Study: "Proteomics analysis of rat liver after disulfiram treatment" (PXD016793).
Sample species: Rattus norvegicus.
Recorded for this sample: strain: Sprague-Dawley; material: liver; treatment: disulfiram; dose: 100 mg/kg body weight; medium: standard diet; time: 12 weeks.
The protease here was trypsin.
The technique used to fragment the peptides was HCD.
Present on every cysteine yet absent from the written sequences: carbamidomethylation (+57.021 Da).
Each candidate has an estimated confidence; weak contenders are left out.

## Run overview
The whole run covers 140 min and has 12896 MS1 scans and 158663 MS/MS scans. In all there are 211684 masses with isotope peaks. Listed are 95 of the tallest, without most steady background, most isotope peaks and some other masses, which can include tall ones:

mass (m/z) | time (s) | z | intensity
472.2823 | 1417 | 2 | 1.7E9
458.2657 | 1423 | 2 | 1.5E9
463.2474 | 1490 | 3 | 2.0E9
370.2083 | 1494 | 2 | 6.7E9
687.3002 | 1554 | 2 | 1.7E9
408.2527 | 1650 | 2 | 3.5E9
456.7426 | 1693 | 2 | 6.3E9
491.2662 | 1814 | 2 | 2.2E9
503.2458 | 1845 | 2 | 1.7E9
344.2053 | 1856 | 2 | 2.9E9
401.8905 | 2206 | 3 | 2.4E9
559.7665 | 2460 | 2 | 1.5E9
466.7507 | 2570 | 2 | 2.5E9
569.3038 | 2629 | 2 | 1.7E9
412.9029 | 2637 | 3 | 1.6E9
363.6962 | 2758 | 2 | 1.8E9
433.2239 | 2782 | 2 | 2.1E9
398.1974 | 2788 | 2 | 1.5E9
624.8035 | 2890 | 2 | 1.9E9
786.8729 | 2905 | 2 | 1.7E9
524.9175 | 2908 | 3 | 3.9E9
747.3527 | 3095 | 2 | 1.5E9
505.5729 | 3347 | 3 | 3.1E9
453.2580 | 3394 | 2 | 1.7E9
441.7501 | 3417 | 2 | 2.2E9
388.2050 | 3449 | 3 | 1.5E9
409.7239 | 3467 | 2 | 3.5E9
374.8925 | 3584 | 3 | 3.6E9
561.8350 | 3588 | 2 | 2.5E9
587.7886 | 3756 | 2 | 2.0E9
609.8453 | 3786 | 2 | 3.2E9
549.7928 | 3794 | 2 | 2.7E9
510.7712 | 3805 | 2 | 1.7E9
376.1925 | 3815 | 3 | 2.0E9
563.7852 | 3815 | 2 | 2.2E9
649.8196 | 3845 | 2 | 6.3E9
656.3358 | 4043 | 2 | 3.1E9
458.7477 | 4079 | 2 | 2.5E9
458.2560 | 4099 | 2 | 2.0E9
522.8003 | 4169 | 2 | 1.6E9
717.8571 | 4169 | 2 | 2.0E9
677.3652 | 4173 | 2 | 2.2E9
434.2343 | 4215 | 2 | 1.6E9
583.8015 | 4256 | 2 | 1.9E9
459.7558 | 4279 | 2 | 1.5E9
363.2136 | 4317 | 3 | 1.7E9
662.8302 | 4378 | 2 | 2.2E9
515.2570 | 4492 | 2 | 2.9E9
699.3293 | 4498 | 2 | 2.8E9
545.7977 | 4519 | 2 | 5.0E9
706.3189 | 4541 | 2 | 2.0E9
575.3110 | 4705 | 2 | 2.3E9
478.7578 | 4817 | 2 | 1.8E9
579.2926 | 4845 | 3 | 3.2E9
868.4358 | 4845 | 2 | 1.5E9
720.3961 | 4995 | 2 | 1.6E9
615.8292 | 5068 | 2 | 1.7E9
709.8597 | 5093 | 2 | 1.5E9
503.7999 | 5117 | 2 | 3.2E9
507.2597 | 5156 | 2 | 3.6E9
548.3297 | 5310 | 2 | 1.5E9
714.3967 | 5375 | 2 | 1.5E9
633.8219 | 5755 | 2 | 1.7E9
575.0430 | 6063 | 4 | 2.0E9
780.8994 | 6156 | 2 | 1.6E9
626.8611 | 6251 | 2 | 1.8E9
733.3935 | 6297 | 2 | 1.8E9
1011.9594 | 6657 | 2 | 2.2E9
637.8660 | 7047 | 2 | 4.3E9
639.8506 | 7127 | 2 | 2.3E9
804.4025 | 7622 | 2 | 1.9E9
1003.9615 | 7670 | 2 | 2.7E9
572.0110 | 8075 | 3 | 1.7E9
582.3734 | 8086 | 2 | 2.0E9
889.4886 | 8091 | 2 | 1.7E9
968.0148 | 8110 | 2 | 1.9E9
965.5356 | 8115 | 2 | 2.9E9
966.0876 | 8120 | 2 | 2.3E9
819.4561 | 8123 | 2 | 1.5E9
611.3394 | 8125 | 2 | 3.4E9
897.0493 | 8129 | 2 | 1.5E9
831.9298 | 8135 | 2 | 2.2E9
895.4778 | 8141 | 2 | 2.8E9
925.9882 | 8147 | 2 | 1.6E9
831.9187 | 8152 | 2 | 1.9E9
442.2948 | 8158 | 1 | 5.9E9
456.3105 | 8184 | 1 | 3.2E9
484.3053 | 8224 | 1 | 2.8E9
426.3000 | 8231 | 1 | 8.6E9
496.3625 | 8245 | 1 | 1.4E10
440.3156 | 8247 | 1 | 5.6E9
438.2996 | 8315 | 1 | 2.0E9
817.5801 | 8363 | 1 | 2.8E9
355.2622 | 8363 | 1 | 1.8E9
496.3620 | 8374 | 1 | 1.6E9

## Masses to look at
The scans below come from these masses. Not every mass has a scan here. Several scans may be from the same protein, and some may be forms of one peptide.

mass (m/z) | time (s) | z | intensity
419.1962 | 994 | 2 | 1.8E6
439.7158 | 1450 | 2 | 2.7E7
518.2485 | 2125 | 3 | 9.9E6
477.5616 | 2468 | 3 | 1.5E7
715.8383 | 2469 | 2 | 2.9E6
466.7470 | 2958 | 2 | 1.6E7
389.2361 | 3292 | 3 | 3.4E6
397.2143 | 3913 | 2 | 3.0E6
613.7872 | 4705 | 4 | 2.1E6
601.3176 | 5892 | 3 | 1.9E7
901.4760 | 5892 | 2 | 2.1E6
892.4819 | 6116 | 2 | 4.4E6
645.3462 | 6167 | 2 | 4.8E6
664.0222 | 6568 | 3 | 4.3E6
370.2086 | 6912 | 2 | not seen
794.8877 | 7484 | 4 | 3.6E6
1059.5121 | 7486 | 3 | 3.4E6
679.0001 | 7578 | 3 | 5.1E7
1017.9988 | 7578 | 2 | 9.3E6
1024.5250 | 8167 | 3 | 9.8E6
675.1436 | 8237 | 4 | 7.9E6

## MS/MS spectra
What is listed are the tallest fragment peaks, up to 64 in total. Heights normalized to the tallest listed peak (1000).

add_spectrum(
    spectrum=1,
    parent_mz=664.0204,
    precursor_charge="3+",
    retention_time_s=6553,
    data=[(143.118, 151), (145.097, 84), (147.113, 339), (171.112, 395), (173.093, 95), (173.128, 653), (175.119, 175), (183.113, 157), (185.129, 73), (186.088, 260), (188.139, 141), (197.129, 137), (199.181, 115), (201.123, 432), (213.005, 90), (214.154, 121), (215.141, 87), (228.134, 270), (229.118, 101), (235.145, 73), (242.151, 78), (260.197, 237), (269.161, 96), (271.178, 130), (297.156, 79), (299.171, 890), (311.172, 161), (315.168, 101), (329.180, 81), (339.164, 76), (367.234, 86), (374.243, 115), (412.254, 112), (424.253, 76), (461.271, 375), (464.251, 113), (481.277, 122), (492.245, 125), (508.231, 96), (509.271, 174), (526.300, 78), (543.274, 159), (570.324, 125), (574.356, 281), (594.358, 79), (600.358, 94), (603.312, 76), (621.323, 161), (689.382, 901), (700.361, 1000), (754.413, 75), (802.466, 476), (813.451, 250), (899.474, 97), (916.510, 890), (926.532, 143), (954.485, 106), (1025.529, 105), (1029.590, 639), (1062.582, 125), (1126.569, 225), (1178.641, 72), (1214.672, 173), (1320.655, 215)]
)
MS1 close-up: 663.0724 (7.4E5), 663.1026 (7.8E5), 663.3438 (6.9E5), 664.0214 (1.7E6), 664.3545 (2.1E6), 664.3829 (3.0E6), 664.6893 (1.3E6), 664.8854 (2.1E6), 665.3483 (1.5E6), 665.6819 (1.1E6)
Shortlist:
1. LGGTVELPCHLLPPTTER - 99%
Fragment assignments: 143.118 [a2] | 171.112 [b2] | 175.119 [y1] | 228.134 [b3] | 311.172 [b4-H2O] | 315.168 [internal GGTV] | 329.180 [b4] | 508.231 [internal LPCH] | 603.312 [y5] | 700.361 [y6] | 813.451 [y7] | 899.474 [b17-H2O++] | 926.532 [y8] | 1320.655 [y11]
Probable second peptide in the scan: LGQLNIDISNIK [z=2] - 147.113 [y1] | 260.197 [y2] | 299.171 [b3] | 412.254 [b4] | 461.271 [y4] | 526.300 [b5] | 574.356 [y5] | 689.382 [y6] | 754.413 [b7] | 802.466 [y7] | 916.510 [y8] | 1029.590 [y9] | 1214.672 [y11]

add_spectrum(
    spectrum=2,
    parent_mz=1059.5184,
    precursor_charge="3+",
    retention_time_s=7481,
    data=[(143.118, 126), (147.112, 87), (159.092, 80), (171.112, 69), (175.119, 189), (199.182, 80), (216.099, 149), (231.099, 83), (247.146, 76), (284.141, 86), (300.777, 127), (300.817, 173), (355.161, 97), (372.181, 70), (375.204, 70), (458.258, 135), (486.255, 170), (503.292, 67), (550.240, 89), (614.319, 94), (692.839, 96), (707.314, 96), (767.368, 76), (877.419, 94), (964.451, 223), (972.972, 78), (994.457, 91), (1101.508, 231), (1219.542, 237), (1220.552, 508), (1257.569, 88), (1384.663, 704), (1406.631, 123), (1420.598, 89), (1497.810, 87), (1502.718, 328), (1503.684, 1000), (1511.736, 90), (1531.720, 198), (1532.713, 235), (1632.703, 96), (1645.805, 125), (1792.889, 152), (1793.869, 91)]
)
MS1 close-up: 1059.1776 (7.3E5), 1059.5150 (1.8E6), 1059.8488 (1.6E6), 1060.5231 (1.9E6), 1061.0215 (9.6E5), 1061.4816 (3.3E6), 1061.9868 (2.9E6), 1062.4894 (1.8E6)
Shortlist:
1. KGGFLGEDQGTAEELLFPSVHSAVETACAR - 90%
Fragment assignments: 175.119 [y1] | 375.204 [internal GGFL] | 503.292 [b5] | 692.839 [y13++] | 707.314 [y6] | 877.419 [y8] | 964.451 [y9] | 1101.508 [y10] | 1384.663 [y13] | 1531.720 [y14] | 1532.713 [b15] | 1645.805 [b16] | 1792.889 [b17]

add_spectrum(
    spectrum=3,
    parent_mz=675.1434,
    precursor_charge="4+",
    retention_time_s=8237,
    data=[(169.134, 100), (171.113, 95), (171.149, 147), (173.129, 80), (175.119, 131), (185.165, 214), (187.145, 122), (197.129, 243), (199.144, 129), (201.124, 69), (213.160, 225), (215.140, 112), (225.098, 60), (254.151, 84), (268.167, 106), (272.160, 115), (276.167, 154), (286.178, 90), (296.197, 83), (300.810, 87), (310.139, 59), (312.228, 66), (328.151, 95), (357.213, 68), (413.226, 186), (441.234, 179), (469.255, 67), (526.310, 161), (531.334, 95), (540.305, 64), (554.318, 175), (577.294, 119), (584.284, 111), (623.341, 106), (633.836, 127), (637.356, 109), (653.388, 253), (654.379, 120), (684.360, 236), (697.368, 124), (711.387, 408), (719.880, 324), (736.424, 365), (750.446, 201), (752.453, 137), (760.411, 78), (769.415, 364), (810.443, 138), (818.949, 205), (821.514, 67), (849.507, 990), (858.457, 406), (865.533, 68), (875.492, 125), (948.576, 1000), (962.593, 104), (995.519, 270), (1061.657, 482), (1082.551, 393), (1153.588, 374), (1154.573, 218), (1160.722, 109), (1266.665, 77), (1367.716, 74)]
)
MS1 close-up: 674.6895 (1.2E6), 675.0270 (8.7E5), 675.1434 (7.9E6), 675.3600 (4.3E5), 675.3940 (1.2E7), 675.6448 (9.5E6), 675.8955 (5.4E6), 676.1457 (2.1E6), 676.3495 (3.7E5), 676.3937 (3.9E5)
Shortlist:
1. VPVPTELLVIVVATIASHFGQLHTR - 98%
Fragment assignments: 169.134 [a2] | 171.113 [internal VA] | 171.149 [internal VV-CO] | 175.119 [y1] | 185.165 [internal LV-CO] | 187.145 [internal TI-CO] | 197.129 [b2] | 199.144 [internal VV] | 213.160 [internal LV] | 215.140 [internal TI] | 225.098 [internal SH] | 254.151 [internal VAT-H2O] | 268.167 [internal ATI-H2O] | 272.160 [internal VAT] | 276.167 [y2] | 286.178 [internal ATI] | 296.197 [b3] | 310.139 [internal PTE-H2O] | 312.228 [internal VIV] | 328.151 [internal PTE] | 357.213 [internal ATIA] | 413.226 [y3] | 441.234 [internal PTEL] | 526.310 [y4] | 554.318 [internal PTELL] | 577.294 [y10++] | 623.341 [b6] | 633.836 [y11++] | 637.356 [internal PVPTEL] | 653.388 [internal PTELLV] | 684.360 [y12++] | 711.387 [y6] | 719.880 [y13++] | 736.424 [b7] | 760.411 [y14-H2O++] | 769.415 [y14++] | 810.443 [y15-NH3++] | 818.949 [y15++] | 821.514 [a8] | 849.507 [b8] | 858.457 [y7] | 875.492 [y16++] | 948.576 [b9] | 995.519 [y8] | 1061.657 [b10] | 1082.551 [y9] | 1153.588 [y10] | 1160.722 [b11] | 1266.665 [y11] | 1367.716 [y12]

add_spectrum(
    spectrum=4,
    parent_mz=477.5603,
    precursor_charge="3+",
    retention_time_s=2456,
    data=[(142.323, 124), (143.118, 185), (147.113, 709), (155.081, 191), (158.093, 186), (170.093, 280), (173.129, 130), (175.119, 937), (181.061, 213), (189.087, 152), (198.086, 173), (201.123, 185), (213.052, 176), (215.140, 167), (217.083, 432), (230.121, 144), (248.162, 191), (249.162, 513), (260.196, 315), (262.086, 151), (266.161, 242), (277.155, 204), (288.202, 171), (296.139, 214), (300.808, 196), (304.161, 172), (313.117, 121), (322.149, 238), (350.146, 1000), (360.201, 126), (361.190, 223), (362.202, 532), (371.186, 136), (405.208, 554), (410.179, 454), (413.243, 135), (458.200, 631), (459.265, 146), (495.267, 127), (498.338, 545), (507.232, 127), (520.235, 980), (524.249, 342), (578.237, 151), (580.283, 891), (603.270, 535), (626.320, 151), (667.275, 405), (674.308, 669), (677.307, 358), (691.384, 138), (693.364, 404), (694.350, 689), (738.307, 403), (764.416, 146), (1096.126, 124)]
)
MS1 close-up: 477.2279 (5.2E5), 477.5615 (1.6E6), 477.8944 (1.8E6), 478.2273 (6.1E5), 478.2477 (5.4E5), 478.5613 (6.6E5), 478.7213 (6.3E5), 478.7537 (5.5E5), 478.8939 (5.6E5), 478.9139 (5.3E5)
Shortlist:
1. ASHNIGIAM[Oxidation]DTER - 99%
Fragment assignments: 158.093 [y1-NH3] | 175.119 [y1] | 296.139 [b3] | 304.161 [y2] | 405.208 [y3] | 410.179 [b4] | 520.235 [y4] | 580.283 [b6] | 603.270 [y5-CH4SO] | 667.275 [y5] | 674.308 [y6-CH4SO] | 693.364 [b7] | 738.307 [y6] | 764.416 [b8]

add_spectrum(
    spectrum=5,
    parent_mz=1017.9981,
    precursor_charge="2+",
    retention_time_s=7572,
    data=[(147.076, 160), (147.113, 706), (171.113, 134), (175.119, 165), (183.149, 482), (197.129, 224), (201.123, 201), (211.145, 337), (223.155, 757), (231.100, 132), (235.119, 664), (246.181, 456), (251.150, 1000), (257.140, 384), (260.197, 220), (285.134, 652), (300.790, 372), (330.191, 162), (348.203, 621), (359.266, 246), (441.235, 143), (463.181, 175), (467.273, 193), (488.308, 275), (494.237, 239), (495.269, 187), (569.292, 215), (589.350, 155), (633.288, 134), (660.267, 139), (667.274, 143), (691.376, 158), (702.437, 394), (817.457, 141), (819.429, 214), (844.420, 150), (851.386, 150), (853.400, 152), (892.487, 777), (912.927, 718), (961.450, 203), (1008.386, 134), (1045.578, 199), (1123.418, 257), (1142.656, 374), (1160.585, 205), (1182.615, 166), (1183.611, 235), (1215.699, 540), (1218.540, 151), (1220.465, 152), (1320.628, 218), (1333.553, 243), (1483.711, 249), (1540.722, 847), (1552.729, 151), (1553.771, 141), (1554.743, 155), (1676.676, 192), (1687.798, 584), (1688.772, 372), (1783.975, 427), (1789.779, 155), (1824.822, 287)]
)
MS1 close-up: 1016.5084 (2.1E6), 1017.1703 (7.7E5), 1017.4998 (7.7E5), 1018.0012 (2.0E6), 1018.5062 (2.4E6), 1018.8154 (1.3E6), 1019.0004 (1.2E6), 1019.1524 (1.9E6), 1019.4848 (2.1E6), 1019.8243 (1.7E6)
Shortlist:
1. IPHFGYCDEVDLTELVK - 99%
Fragment assignments: 147.113 [y1] | 183.149 [a2] | 211.145 [b2] | 235.119 [internal PH] | 246.181 [y2] | 257.140 [internal HF-CO] | 285.134 [internal HF] | 330.191 [b3-H2O] | 348.203 [b3] | 359.266 [y3] | 467.273 [a4] | 488.308 [y4] | 495.269 [b4] | 589.350 [y5] | 667.274 [b11++] | 702.437 [y6] | 817.457 [y7] | 912.927 [y15++] | 961.450 [y16++] | 1045.578 [y9] | 1160.585 [y10] | 1218.540 [b10] | 1320.628 [y11] | 1333.553 [b11] | 1483.711 [y12] | 1540.722 [y13] | 1687.798 [y14] | 1789.779 [b15] | 1824.822 [y15]

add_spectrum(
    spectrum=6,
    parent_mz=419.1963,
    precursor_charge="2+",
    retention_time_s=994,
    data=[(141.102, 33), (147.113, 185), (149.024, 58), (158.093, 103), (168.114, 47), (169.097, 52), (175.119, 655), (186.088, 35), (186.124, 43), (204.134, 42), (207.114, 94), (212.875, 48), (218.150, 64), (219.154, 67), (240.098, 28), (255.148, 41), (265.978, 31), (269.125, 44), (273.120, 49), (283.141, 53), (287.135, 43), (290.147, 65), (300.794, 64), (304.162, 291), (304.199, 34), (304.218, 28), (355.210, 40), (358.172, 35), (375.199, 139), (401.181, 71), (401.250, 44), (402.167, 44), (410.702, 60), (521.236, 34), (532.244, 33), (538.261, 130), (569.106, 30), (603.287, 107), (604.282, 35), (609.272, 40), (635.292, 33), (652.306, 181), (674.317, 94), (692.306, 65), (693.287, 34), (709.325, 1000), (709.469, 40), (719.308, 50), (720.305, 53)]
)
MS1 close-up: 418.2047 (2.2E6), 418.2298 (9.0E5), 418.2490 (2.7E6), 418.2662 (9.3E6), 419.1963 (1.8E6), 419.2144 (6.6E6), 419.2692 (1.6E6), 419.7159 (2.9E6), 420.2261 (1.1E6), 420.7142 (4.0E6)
Shortlist:
1. QGNYAER - 99%
Fragment assignments: 158.093 [a2] | 175.119 [y1] | 186.088 [b2] | 287.135 [y2-NH3] | 304.162 [y2] | 358.172 [y3-NH3] | 375.199 [y3] | 521.236 [y4-NH3] | 538.261 [y4] | 652.306 [y5] | 692.306 [y6-NH3] | 709.325 [y6]

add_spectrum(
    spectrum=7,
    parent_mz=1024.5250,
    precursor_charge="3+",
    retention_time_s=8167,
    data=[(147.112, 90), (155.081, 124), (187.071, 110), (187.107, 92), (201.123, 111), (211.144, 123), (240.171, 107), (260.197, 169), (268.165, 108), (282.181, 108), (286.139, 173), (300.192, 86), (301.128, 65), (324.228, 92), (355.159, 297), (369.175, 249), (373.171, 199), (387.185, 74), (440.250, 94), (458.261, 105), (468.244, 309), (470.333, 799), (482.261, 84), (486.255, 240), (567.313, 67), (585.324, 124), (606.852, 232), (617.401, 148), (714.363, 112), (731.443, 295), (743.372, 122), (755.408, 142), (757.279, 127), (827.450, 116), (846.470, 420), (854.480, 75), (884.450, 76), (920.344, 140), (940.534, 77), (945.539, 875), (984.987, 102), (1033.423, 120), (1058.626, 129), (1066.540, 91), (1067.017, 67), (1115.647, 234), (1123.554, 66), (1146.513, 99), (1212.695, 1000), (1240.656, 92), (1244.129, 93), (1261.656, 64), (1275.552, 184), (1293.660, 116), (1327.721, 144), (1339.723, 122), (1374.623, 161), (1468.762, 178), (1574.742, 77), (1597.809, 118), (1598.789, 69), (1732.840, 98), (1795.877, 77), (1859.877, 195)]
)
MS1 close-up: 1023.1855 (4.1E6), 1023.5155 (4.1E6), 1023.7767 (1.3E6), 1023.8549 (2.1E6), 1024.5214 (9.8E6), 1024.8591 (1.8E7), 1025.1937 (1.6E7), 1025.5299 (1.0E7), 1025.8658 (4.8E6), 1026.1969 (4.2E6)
Shortlist:
1. ADVSLVELLYHVEEM[Oxidation]DPGIVDNFPLLK - 99%
Fragment assignments: 147.112 [y1] | 155.081 [internal PG] | 187.071 [b2] | 187.107 [internal VS] | 201.123 [internal SL] | 211.144 [internal PL] | 260.197 [y2] | 268.165 [internal PGI] | 282.181 [internal VSL-H2O] | 286.139 [b3] | 300.192 [internal VSL] | 301.128 [internal YH] | 324.228 [internal PLL] | 355.159 [b4-H2O] | 373.171 [b4] | 458.261 [a5] | 468.244 [b5-H2O] | 470.333 [y4] | 482.261 [internal PGIVD] | 486.255 [b5] | 567.313 [b6-H2O] | 585.324 [b6] | 606.852 [y11++] | 617.401 [y5] | 714.363 [b7] | 731.443 [y6] | 827.450 [b8] | 846.470 [y7] | 940.534 [b9] | 945.539 [y8] | 984.987 [y17++] | 1058.626 [y9] | 1115.647 [y10] | 1212.695 [y11] | 1240.656 [b11] | 1244.129 [y21++] | 1261.656 [y22-CH4SO++] | 1293.660 [y22++] | 1327.721 [y12] | 1339.723 [b12] | 1468.762 [b13] | 1597.809 [b14] | 1732.840 [y15] | 1795.877 [b16-CH4SO] | 1859.877 [b16]

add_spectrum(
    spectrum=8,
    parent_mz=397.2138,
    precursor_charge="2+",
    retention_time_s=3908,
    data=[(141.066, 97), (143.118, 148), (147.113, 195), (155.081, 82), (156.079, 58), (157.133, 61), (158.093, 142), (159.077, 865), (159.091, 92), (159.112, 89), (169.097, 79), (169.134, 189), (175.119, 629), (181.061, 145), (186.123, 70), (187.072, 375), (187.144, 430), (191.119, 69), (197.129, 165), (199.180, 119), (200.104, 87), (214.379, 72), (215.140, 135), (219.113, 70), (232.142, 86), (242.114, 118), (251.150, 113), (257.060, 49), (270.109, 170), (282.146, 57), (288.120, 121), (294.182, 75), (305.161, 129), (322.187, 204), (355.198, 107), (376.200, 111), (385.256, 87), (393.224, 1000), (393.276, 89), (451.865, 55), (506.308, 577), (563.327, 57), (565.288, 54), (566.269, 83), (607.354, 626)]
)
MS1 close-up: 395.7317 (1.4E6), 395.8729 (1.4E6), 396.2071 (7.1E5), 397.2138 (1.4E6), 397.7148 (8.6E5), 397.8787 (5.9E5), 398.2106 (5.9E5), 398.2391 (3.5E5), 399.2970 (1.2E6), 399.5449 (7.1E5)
Shortlist:
1. DATLAFR - 99%
Fragment assignments: 158.093 [y1-NH3] | 159.077 [a2] | 175.119 [y1] | 187.072 [b2] | 187.144 [internal TL-CO] | 191.119 [internal AF-CO] | 197.129 [internal TL-H2O] | 215.140 [internal TL] | 219.113 [internal AF] | 270.109 [b3-H2O] | 288.120 [b3] | 305.161 [y2-NH3] | 322.187 [y2] | 376.200 [y3-NH3] | 393.224 [y3] | 506.308 [y4] | 607.354 [y5]

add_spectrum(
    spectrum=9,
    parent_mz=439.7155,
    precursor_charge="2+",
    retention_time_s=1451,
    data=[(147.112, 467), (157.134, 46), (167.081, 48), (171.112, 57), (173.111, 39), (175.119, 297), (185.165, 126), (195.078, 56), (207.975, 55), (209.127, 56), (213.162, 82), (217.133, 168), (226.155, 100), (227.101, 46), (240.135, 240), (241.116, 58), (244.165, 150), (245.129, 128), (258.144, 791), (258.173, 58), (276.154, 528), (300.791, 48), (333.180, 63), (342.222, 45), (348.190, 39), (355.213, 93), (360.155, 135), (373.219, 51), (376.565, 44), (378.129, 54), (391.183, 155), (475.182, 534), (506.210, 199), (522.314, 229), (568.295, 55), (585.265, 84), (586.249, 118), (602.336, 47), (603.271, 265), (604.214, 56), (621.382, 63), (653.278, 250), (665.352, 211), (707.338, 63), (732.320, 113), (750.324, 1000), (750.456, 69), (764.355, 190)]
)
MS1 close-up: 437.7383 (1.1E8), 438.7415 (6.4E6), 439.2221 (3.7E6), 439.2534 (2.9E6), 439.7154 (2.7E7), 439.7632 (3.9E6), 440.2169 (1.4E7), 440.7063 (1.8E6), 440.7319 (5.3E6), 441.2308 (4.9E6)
Shortlist:
1. KPFDDEK - 99%
Fragment assignments: 147.112 [y1] | 209.127 [b2-NH3] | 217.133 [internal PF-CO] | 226.155 [b2] | 245.129 [internal PF] | 258.144 [y2-H2O] | 276.154 [y2] | 355.213 [b3-H2O] | 360.155 [internal PFD] | 373.219 [b3] | 378.129 [internal FDD] | 391.183 [y3] | 475.182 [internal PFDD] | 506.210 [y4] | 585.265 [b5-H2O] | 586.249 [b5-NH3] | 603.271 [b5] | 653.278 [y5] | 732.320 [b6] | 750.324 [y6]

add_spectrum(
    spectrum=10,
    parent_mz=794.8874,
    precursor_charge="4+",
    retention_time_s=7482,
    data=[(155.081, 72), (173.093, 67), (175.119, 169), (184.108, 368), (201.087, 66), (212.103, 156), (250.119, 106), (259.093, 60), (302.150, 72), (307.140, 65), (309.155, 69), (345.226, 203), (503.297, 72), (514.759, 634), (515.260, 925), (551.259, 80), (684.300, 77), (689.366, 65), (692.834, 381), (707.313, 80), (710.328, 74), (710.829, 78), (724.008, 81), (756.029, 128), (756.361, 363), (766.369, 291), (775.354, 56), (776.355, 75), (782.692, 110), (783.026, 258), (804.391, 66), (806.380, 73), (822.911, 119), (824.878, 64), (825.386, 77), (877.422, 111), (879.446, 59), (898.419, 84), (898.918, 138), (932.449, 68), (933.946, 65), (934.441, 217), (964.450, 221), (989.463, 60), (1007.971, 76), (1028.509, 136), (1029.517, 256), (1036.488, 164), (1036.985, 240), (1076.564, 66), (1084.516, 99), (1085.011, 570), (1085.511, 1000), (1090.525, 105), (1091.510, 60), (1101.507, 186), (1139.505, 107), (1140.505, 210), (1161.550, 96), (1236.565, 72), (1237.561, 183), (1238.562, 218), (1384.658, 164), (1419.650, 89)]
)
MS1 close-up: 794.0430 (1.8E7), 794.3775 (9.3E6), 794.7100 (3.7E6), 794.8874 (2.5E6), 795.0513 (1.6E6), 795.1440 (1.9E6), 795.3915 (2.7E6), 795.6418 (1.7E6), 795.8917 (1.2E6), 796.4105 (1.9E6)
The same neutral mass as scan 2, at another charge and at about the same time. The peaks in common include scan 2's b5, y1, y6, y8, y9, y10, y13 and y13++.
Shortlist:
1. KGGFLGEDQGTAEELLFPSVHSAVETACAR - 99%
Fragment assignments: 175.119 [y1] | 503.297 [b5] | 551.259 [y10++] | 689.366 [b7] | 692.834 [y13++] | 707.313 [y6] | 710.328 [b14++] | 710.829 [b14++ isotope] | 766.369 [y14++] | 804.391 [b8] | 806.380 [y7] | 822.911 [y15++] | 877.422 [y8] | 879.446 [y16++] | 932.449 [b9] | 964.450 [y9] | 989.463 [b10] | 1029.517 [b20-H2O++] | 1090.525 [b11] | 1101.507 [y10] | 1161.550 [b12] | 1384.658 [y13] | 1419.650 [b14]

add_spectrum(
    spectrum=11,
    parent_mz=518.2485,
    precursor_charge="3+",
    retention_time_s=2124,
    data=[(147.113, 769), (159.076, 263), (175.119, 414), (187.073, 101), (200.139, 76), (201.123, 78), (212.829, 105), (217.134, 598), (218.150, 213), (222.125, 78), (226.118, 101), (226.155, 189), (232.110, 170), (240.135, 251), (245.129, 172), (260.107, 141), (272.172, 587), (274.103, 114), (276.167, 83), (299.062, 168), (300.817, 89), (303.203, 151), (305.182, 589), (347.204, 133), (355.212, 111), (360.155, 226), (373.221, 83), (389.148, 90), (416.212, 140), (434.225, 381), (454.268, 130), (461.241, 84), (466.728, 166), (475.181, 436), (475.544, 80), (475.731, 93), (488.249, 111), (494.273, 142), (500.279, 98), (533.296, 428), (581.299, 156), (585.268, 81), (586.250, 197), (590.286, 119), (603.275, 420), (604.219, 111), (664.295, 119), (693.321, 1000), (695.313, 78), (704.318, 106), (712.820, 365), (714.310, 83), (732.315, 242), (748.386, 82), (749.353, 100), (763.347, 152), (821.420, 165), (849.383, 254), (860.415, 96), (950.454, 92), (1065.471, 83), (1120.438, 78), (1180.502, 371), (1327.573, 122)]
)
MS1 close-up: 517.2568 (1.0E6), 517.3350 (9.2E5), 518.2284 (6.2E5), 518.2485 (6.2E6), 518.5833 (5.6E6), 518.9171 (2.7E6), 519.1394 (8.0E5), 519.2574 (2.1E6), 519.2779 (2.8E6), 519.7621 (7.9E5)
Relative to scan 9, this peptide measures about 674.31 Da heavier. The peaks in common include that scan's b2, b3, b5, b6 and y1. Moved by the same mass: scan 9's y2 to 950.454 (y8 here), y3 to 1065.471 (y9 here), y4 to 1180.502 (y10 here), y5 to 1327.573 (y11 here).
Shortlist:
1. KPFDDEKCVESAK - 99%
Fragment assignments: 147.113 [y1] | 159.076 [internal SA] | 200.139 [y2-H2O] | 201.123 [y2-NH3] | 217.134 [internal PF-CO] | 218.150 [y2] | 226.155 [b2] | 232.110 [internal CV-CO] | 245.129 [internal PF] | 260.107 [internal CV] | 305.182 [y3] | 355.212 [b3-H2O] | 360.155 [internal PFD] | 373.221 [b3] | 389.148 [internal CVE] | 416.212 [y4-H2O] | 434.225 [y4] | 466.728 [y8-H2O++] | 475.181 [internal PFDD] | 475.731 [y8++] | 488.249 [b4] | 533.296 [y5] | 585.268 [b5-H2O] | 586.250 [b5-NH3] | 603.275 [b5] | 604.219 [internal PFDDE] | 664.295 [y11++] | 693.321 [y6] | 695.313 [b12-NH3++] | 704.318 [y12-NH3++] | 712.820 [y12++] | 714.310 [b6-H2O] | 732.315 [b6] | 821.420 [y7] | 860.415 [b7] | 950.454 [y8] | 1065.471 [y9] | 1180.502 [y10] | 1327.573 [y11]

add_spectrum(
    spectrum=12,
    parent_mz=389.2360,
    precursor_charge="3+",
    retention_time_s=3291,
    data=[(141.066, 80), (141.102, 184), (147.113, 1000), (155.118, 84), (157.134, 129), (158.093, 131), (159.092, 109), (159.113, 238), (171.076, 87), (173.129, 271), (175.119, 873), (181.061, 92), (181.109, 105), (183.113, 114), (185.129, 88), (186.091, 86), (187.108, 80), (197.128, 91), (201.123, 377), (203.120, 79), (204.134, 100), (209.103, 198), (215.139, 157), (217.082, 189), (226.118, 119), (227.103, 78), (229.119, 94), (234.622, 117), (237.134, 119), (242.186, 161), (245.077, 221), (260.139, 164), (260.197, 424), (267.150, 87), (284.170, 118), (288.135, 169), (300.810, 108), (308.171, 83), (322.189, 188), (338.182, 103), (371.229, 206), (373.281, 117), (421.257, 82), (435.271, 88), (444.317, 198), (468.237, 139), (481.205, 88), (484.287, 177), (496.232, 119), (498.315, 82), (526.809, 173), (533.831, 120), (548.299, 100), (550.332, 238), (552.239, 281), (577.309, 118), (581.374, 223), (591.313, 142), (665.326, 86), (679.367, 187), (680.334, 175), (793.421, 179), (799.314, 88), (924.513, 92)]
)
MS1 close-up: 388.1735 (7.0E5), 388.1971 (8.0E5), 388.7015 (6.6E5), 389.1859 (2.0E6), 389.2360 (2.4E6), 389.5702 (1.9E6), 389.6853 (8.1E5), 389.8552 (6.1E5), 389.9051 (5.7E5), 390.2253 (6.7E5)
Shortlist:
1. LKDEVHAILK - 99%
Fragment assignments: 147.113 [y1] | 242.186 [b2] | 260.197 [y2] | 308.171 [internal VHA] | 322.189 [internal HAI] | 373.281 [y3] | 421.257 [internal VHAI] | 435.271 [internal HAIL] | 444.317 [y4] | 481.205 [internal DEVH] | 526.809 [y9++] | 581.374 [y5] | 793.421 [b7] | 924.513 [y8]

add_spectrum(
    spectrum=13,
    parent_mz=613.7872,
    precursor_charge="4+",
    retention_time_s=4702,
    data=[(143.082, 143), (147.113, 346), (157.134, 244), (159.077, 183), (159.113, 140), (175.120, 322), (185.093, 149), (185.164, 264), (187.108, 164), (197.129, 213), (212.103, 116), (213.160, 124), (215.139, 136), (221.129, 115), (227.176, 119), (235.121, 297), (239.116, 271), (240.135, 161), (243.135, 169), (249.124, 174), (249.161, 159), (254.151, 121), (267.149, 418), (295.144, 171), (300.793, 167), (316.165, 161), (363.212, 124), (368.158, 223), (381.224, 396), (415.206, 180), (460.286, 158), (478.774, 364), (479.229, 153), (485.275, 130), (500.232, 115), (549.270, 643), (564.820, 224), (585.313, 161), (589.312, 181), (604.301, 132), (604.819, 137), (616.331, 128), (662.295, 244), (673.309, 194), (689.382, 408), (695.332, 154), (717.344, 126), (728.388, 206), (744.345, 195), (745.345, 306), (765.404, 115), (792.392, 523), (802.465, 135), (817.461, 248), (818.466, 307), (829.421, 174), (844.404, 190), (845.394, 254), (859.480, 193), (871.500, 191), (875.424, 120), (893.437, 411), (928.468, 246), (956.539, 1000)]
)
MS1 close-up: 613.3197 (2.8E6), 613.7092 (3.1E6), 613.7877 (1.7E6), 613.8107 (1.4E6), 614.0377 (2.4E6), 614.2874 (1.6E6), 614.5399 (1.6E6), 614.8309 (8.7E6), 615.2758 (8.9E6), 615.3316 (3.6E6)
Shortlist:
1. FFTHEPQDIHHFSPM[Oxidation]GFPHK - 90%
Fragment assignments: 147.113 [y1] | 267.149 [a2] | 295.144 [b2] | 363.212 [y3-H2O] | 381.224 [y3] | 415.206 [y7++] | 585.313 [y5] | 662.295 [b5] | 717.344 [y12-NH3++] | 765.404 [y7-CH4SO]

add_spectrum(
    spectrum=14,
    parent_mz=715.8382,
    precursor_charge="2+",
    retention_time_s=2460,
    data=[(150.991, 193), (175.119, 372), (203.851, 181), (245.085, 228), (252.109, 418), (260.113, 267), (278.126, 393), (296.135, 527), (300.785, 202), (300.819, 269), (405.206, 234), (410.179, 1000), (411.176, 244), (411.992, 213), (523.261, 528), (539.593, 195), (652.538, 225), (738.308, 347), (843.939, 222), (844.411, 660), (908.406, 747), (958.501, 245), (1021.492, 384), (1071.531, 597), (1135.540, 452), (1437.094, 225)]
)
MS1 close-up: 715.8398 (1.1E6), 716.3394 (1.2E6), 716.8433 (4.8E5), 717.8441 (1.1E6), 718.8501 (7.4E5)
The same neutral mass as scan 4, in a different charge state and at about the same time. Recurring here: that scan's b3, b4, y1, y3 and y6.
Shortlist:
1. ASHNIGIAM[Oxidation]DTER - 99%
Fragment assignments: 175.119 [y1] | 252.109 [internal HN] | 278.126 [b3-H2O] | 296.135 [b3] | 405.206 [y3] | 410.179 [b4] | 523.261 [b5] | 738.308 [y6] | 844.411 [y8-CH4SO] | 908.406 [y8] | 1021.492 [y9] | 1135.540 [y10]

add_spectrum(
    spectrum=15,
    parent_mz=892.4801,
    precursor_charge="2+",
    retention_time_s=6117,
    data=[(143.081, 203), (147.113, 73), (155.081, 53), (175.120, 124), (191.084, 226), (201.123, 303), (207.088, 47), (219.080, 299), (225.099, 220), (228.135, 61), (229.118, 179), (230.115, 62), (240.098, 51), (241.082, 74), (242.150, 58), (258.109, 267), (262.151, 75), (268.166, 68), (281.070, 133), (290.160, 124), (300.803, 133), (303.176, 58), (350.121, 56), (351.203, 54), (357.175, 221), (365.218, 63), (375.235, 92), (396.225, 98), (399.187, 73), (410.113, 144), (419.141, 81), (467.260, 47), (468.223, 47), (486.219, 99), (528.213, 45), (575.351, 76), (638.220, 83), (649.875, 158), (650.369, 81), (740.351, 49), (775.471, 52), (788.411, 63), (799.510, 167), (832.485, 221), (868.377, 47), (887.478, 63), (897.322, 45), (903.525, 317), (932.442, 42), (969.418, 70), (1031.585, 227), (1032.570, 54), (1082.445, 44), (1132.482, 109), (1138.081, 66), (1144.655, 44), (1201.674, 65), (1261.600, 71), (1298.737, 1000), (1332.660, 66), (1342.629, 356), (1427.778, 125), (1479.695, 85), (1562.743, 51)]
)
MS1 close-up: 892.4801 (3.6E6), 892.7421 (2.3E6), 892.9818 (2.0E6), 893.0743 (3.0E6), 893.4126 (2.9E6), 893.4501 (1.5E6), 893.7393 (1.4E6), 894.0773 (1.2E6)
Shortlist:
1. DIQEPGLQAGTVTVISR - 99%
Fragment assignments: 155.081 [internal PG] | 175.120 [y1] | 201.123 [a2] | 229.118 [b2] | 230.115 [internal AGT] | 240.098 [internal QE-H2O] | 242.150 [internal IQ] | 258.109 [internal QE] | 262.151 [y2] | 268.166 [internal PGL] | 357.175 [b3] | 375.235 [y3] | 396.225 [internal PGLQ] | 467.260 [internal PGLQA] | 486.219 [b4] | 575.351 [y5] | 649.875 [y13++] | 775.471 [y7] | 832.485 [y8] | 903.525 [y9] | 1031.585 [y10] | 1144.655 [y11] | 1201.674 [y12] | 1298.737 [y13] | 1427.778 [y14]

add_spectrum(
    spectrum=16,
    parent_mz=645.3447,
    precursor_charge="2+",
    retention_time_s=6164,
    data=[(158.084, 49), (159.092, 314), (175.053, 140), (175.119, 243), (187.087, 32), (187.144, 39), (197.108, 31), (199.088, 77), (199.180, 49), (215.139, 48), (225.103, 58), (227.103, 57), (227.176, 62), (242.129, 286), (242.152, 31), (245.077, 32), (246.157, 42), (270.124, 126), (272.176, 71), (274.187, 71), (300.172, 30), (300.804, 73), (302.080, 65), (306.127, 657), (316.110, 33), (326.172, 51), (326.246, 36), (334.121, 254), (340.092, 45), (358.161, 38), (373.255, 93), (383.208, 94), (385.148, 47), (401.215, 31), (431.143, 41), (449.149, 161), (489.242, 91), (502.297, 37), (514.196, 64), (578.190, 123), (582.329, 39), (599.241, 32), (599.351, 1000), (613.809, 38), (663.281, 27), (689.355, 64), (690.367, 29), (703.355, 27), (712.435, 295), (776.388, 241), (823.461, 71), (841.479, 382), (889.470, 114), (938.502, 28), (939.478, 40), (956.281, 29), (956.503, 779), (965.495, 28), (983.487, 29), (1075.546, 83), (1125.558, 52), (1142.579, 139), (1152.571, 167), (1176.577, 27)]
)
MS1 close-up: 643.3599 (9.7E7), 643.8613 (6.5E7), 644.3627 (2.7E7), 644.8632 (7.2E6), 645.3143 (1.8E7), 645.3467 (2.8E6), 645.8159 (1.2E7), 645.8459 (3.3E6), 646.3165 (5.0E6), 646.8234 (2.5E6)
Shortlist:
1. ITWISSLGGEAR - 99%
Fragment assignments: 159.092 [immonium W] | 175.119 [y1] | 187.144 [a2] | 215.139 [b2] | 246.157 [y2] | 383.208 [b3-H2O] | 401.215 [b3] | 489.242 [y5] | 689.355 [y7] | 776.388 [y8] | 889.470 [y9] | 1075.546 [y10]
Probable second peptide in the scan: M[Oxidation]WDELPEVVR [z=2] - 274.187 [y2] | 334.121 [b2] | 373.255 [y3] | 449.149 [b3] | 502.297 [y4] | 578.190 [b4] | 599.351 [y5] | 712.435 [y6] | 841.479 [y7] | 956.503 [y8] | 1142.579 [y9]

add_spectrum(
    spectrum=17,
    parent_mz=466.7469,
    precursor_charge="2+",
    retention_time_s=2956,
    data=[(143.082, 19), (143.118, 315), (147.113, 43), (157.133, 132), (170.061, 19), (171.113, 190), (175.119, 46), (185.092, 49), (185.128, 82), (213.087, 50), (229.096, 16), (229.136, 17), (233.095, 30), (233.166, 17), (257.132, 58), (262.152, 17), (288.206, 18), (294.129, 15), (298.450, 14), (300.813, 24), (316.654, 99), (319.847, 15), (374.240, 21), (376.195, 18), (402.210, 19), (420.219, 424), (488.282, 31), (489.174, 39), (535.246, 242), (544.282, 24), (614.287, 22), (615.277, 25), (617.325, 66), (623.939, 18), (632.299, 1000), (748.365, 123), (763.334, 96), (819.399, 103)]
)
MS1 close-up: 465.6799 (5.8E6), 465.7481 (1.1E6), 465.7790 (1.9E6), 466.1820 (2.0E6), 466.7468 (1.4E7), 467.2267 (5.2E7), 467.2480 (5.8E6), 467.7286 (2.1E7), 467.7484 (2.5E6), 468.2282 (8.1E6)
Shortlist:
1. LAMENNIK - 99%
Fragment assignments: 147.113 [y1] | 157.133 [a2] | 185.128 [b2] | 374.240 [y3] | 488.282 [y4] | 617.325 [y5] | 748.365 [y6] | 819.399 [y7]

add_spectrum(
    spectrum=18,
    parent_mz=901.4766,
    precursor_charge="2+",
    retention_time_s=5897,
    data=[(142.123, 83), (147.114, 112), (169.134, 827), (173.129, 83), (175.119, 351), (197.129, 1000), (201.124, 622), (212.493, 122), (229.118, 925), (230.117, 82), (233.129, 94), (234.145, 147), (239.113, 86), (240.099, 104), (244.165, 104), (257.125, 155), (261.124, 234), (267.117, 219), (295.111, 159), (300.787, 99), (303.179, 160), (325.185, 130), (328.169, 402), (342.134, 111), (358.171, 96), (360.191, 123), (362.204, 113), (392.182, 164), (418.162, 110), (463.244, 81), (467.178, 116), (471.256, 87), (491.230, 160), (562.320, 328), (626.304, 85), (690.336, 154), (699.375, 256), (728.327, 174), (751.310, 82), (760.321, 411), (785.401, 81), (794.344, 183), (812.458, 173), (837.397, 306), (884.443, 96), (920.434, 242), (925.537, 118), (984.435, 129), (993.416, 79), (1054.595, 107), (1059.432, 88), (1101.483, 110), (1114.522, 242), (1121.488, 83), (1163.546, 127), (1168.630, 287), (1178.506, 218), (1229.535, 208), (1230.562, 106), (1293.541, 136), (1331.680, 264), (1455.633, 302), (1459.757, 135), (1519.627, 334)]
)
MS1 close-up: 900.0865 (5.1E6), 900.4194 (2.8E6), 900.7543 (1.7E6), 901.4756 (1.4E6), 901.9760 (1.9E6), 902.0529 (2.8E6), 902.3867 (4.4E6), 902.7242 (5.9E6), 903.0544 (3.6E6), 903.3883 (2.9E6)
Shortlist:
1. LTQQYNELLHSLQSK - 99%
Fragment assignments: 147.114 [y1] | 197.129 [b2-H2O] | 234.145 [y2] | 325.185 [b3-H2O] | 358.171 [internal TQQ] | 362.204 [y3] | 471.256 [b4] | 562.320 [y5] | 699.375 [y6] | 785.401 [y13-H2O++] | 812.458 [y7] | 925.537 [y8] | 1054.595 [y9] | 1168.630 [y10] | 1331.680 [y11] | 1459.757 [y12]

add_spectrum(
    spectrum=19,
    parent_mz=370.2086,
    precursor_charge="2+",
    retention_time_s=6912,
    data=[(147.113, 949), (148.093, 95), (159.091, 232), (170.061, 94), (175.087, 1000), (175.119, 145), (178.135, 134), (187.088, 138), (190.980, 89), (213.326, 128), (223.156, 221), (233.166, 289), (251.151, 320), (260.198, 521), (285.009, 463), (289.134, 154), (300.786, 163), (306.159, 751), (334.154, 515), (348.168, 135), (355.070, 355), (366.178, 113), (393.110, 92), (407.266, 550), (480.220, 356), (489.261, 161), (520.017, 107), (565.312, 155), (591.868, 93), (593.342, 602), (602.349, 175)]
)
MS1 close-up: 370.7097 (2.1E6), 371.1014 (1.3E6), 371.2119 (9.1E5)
Shortlist: no reliable match

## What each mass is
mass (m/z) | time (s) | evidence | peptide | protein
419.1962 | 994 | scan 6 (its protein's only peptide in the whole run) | QGNYAER | Histone H2A type 4 (Q00728) (rests on one peptide)
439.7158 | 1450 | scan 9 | KPFDDEK | Gsta5
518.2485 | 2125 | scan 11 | KPFDDEKCVESAK | Gsta5
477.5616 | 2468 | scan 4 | ASHNIGIAM[Oxidation]DTER | Dbt
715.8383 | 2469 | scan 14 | ASHNIGIAM[Oxidation]DTER | Dbt
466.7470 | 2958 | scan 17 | LAMENNIK | Dbt
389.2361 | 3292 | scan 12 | LKDEVHAILK | Elp1
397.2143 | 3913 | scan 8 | DATLAFR | Nectin2
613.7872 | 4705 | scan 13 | FFTHEPQDIHHFSPM[Oxidation]GFPHK | Clu
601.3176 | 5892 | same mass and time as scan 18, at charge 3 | LTQQYNELLHSLQSK | Clu
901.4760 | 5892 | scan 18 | LTQQYNELLHSLQSK | Clu
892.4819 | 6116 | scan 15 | DIQEPGLQAGTVTVISR | Nectin2
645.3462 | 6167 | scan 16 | ITWISSLGGEAR | Nectin2
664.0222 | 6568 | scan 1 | LGGTVELPCHLLPPTTER | Nectin2
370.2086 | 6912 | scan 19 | unassigned | -
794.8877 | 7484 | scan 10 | KGGFLGEDQGTAEELLFPSVHSAVETACAR | Slc26a1
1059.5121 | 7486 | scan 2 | KGGFLGEDQGTAEELLFPSVHSAVETACAR | Slc26a1
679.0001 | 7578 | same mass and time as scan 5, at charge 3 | IPHFGYCDEVDLTELVK | Dbt
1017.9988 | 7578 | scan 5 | IPHFGYCDEVDLTELVK | Dbt
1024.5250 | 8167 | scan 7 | ADVSLVELLYHVEEM[Oxidation]DPGIVDNFPLLK | Gsta5
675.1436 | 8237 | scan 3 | VPVPTELLVIVVATIASHFGQLHTR | Slc26a1

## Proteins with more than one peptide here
- Scans 1, 8, 15 and 16: 4 peptides of Nectin cell adhesion molecule 2 (Nectin2, Q5FVC5). These scans cover residues 46-63, 113-119 and 185-213 of its 530 residues.
- Scans 2, 3 and 10: 2 peptides of Sulfate anion transporter 1 (Slc26a1, P45380). These scans cover residues 294-318 and 663-692 of its 703 residues.
- Scans 4, 5, 14 and 17: 3 peptides of Dihydrolipoamide acetyltransferase component of pyruvate dehydrogenase complex (Dbt, F7EMY8). These scans cover residues 180-187, 273-289 and 340-352 of its 482 residues.
- Scans 7, 9 and 11: 3 peptides of Glutathione S-transferase alpha-5 (Gsta5, P46418). These scans cover residues 156-182 and 205-217 of its 221 residues.
- Scans 13 and 18: 2 peptides of Clusterin (Clu, P05371). These scans cover residues 194-213 and 336-350 of its 447 residues.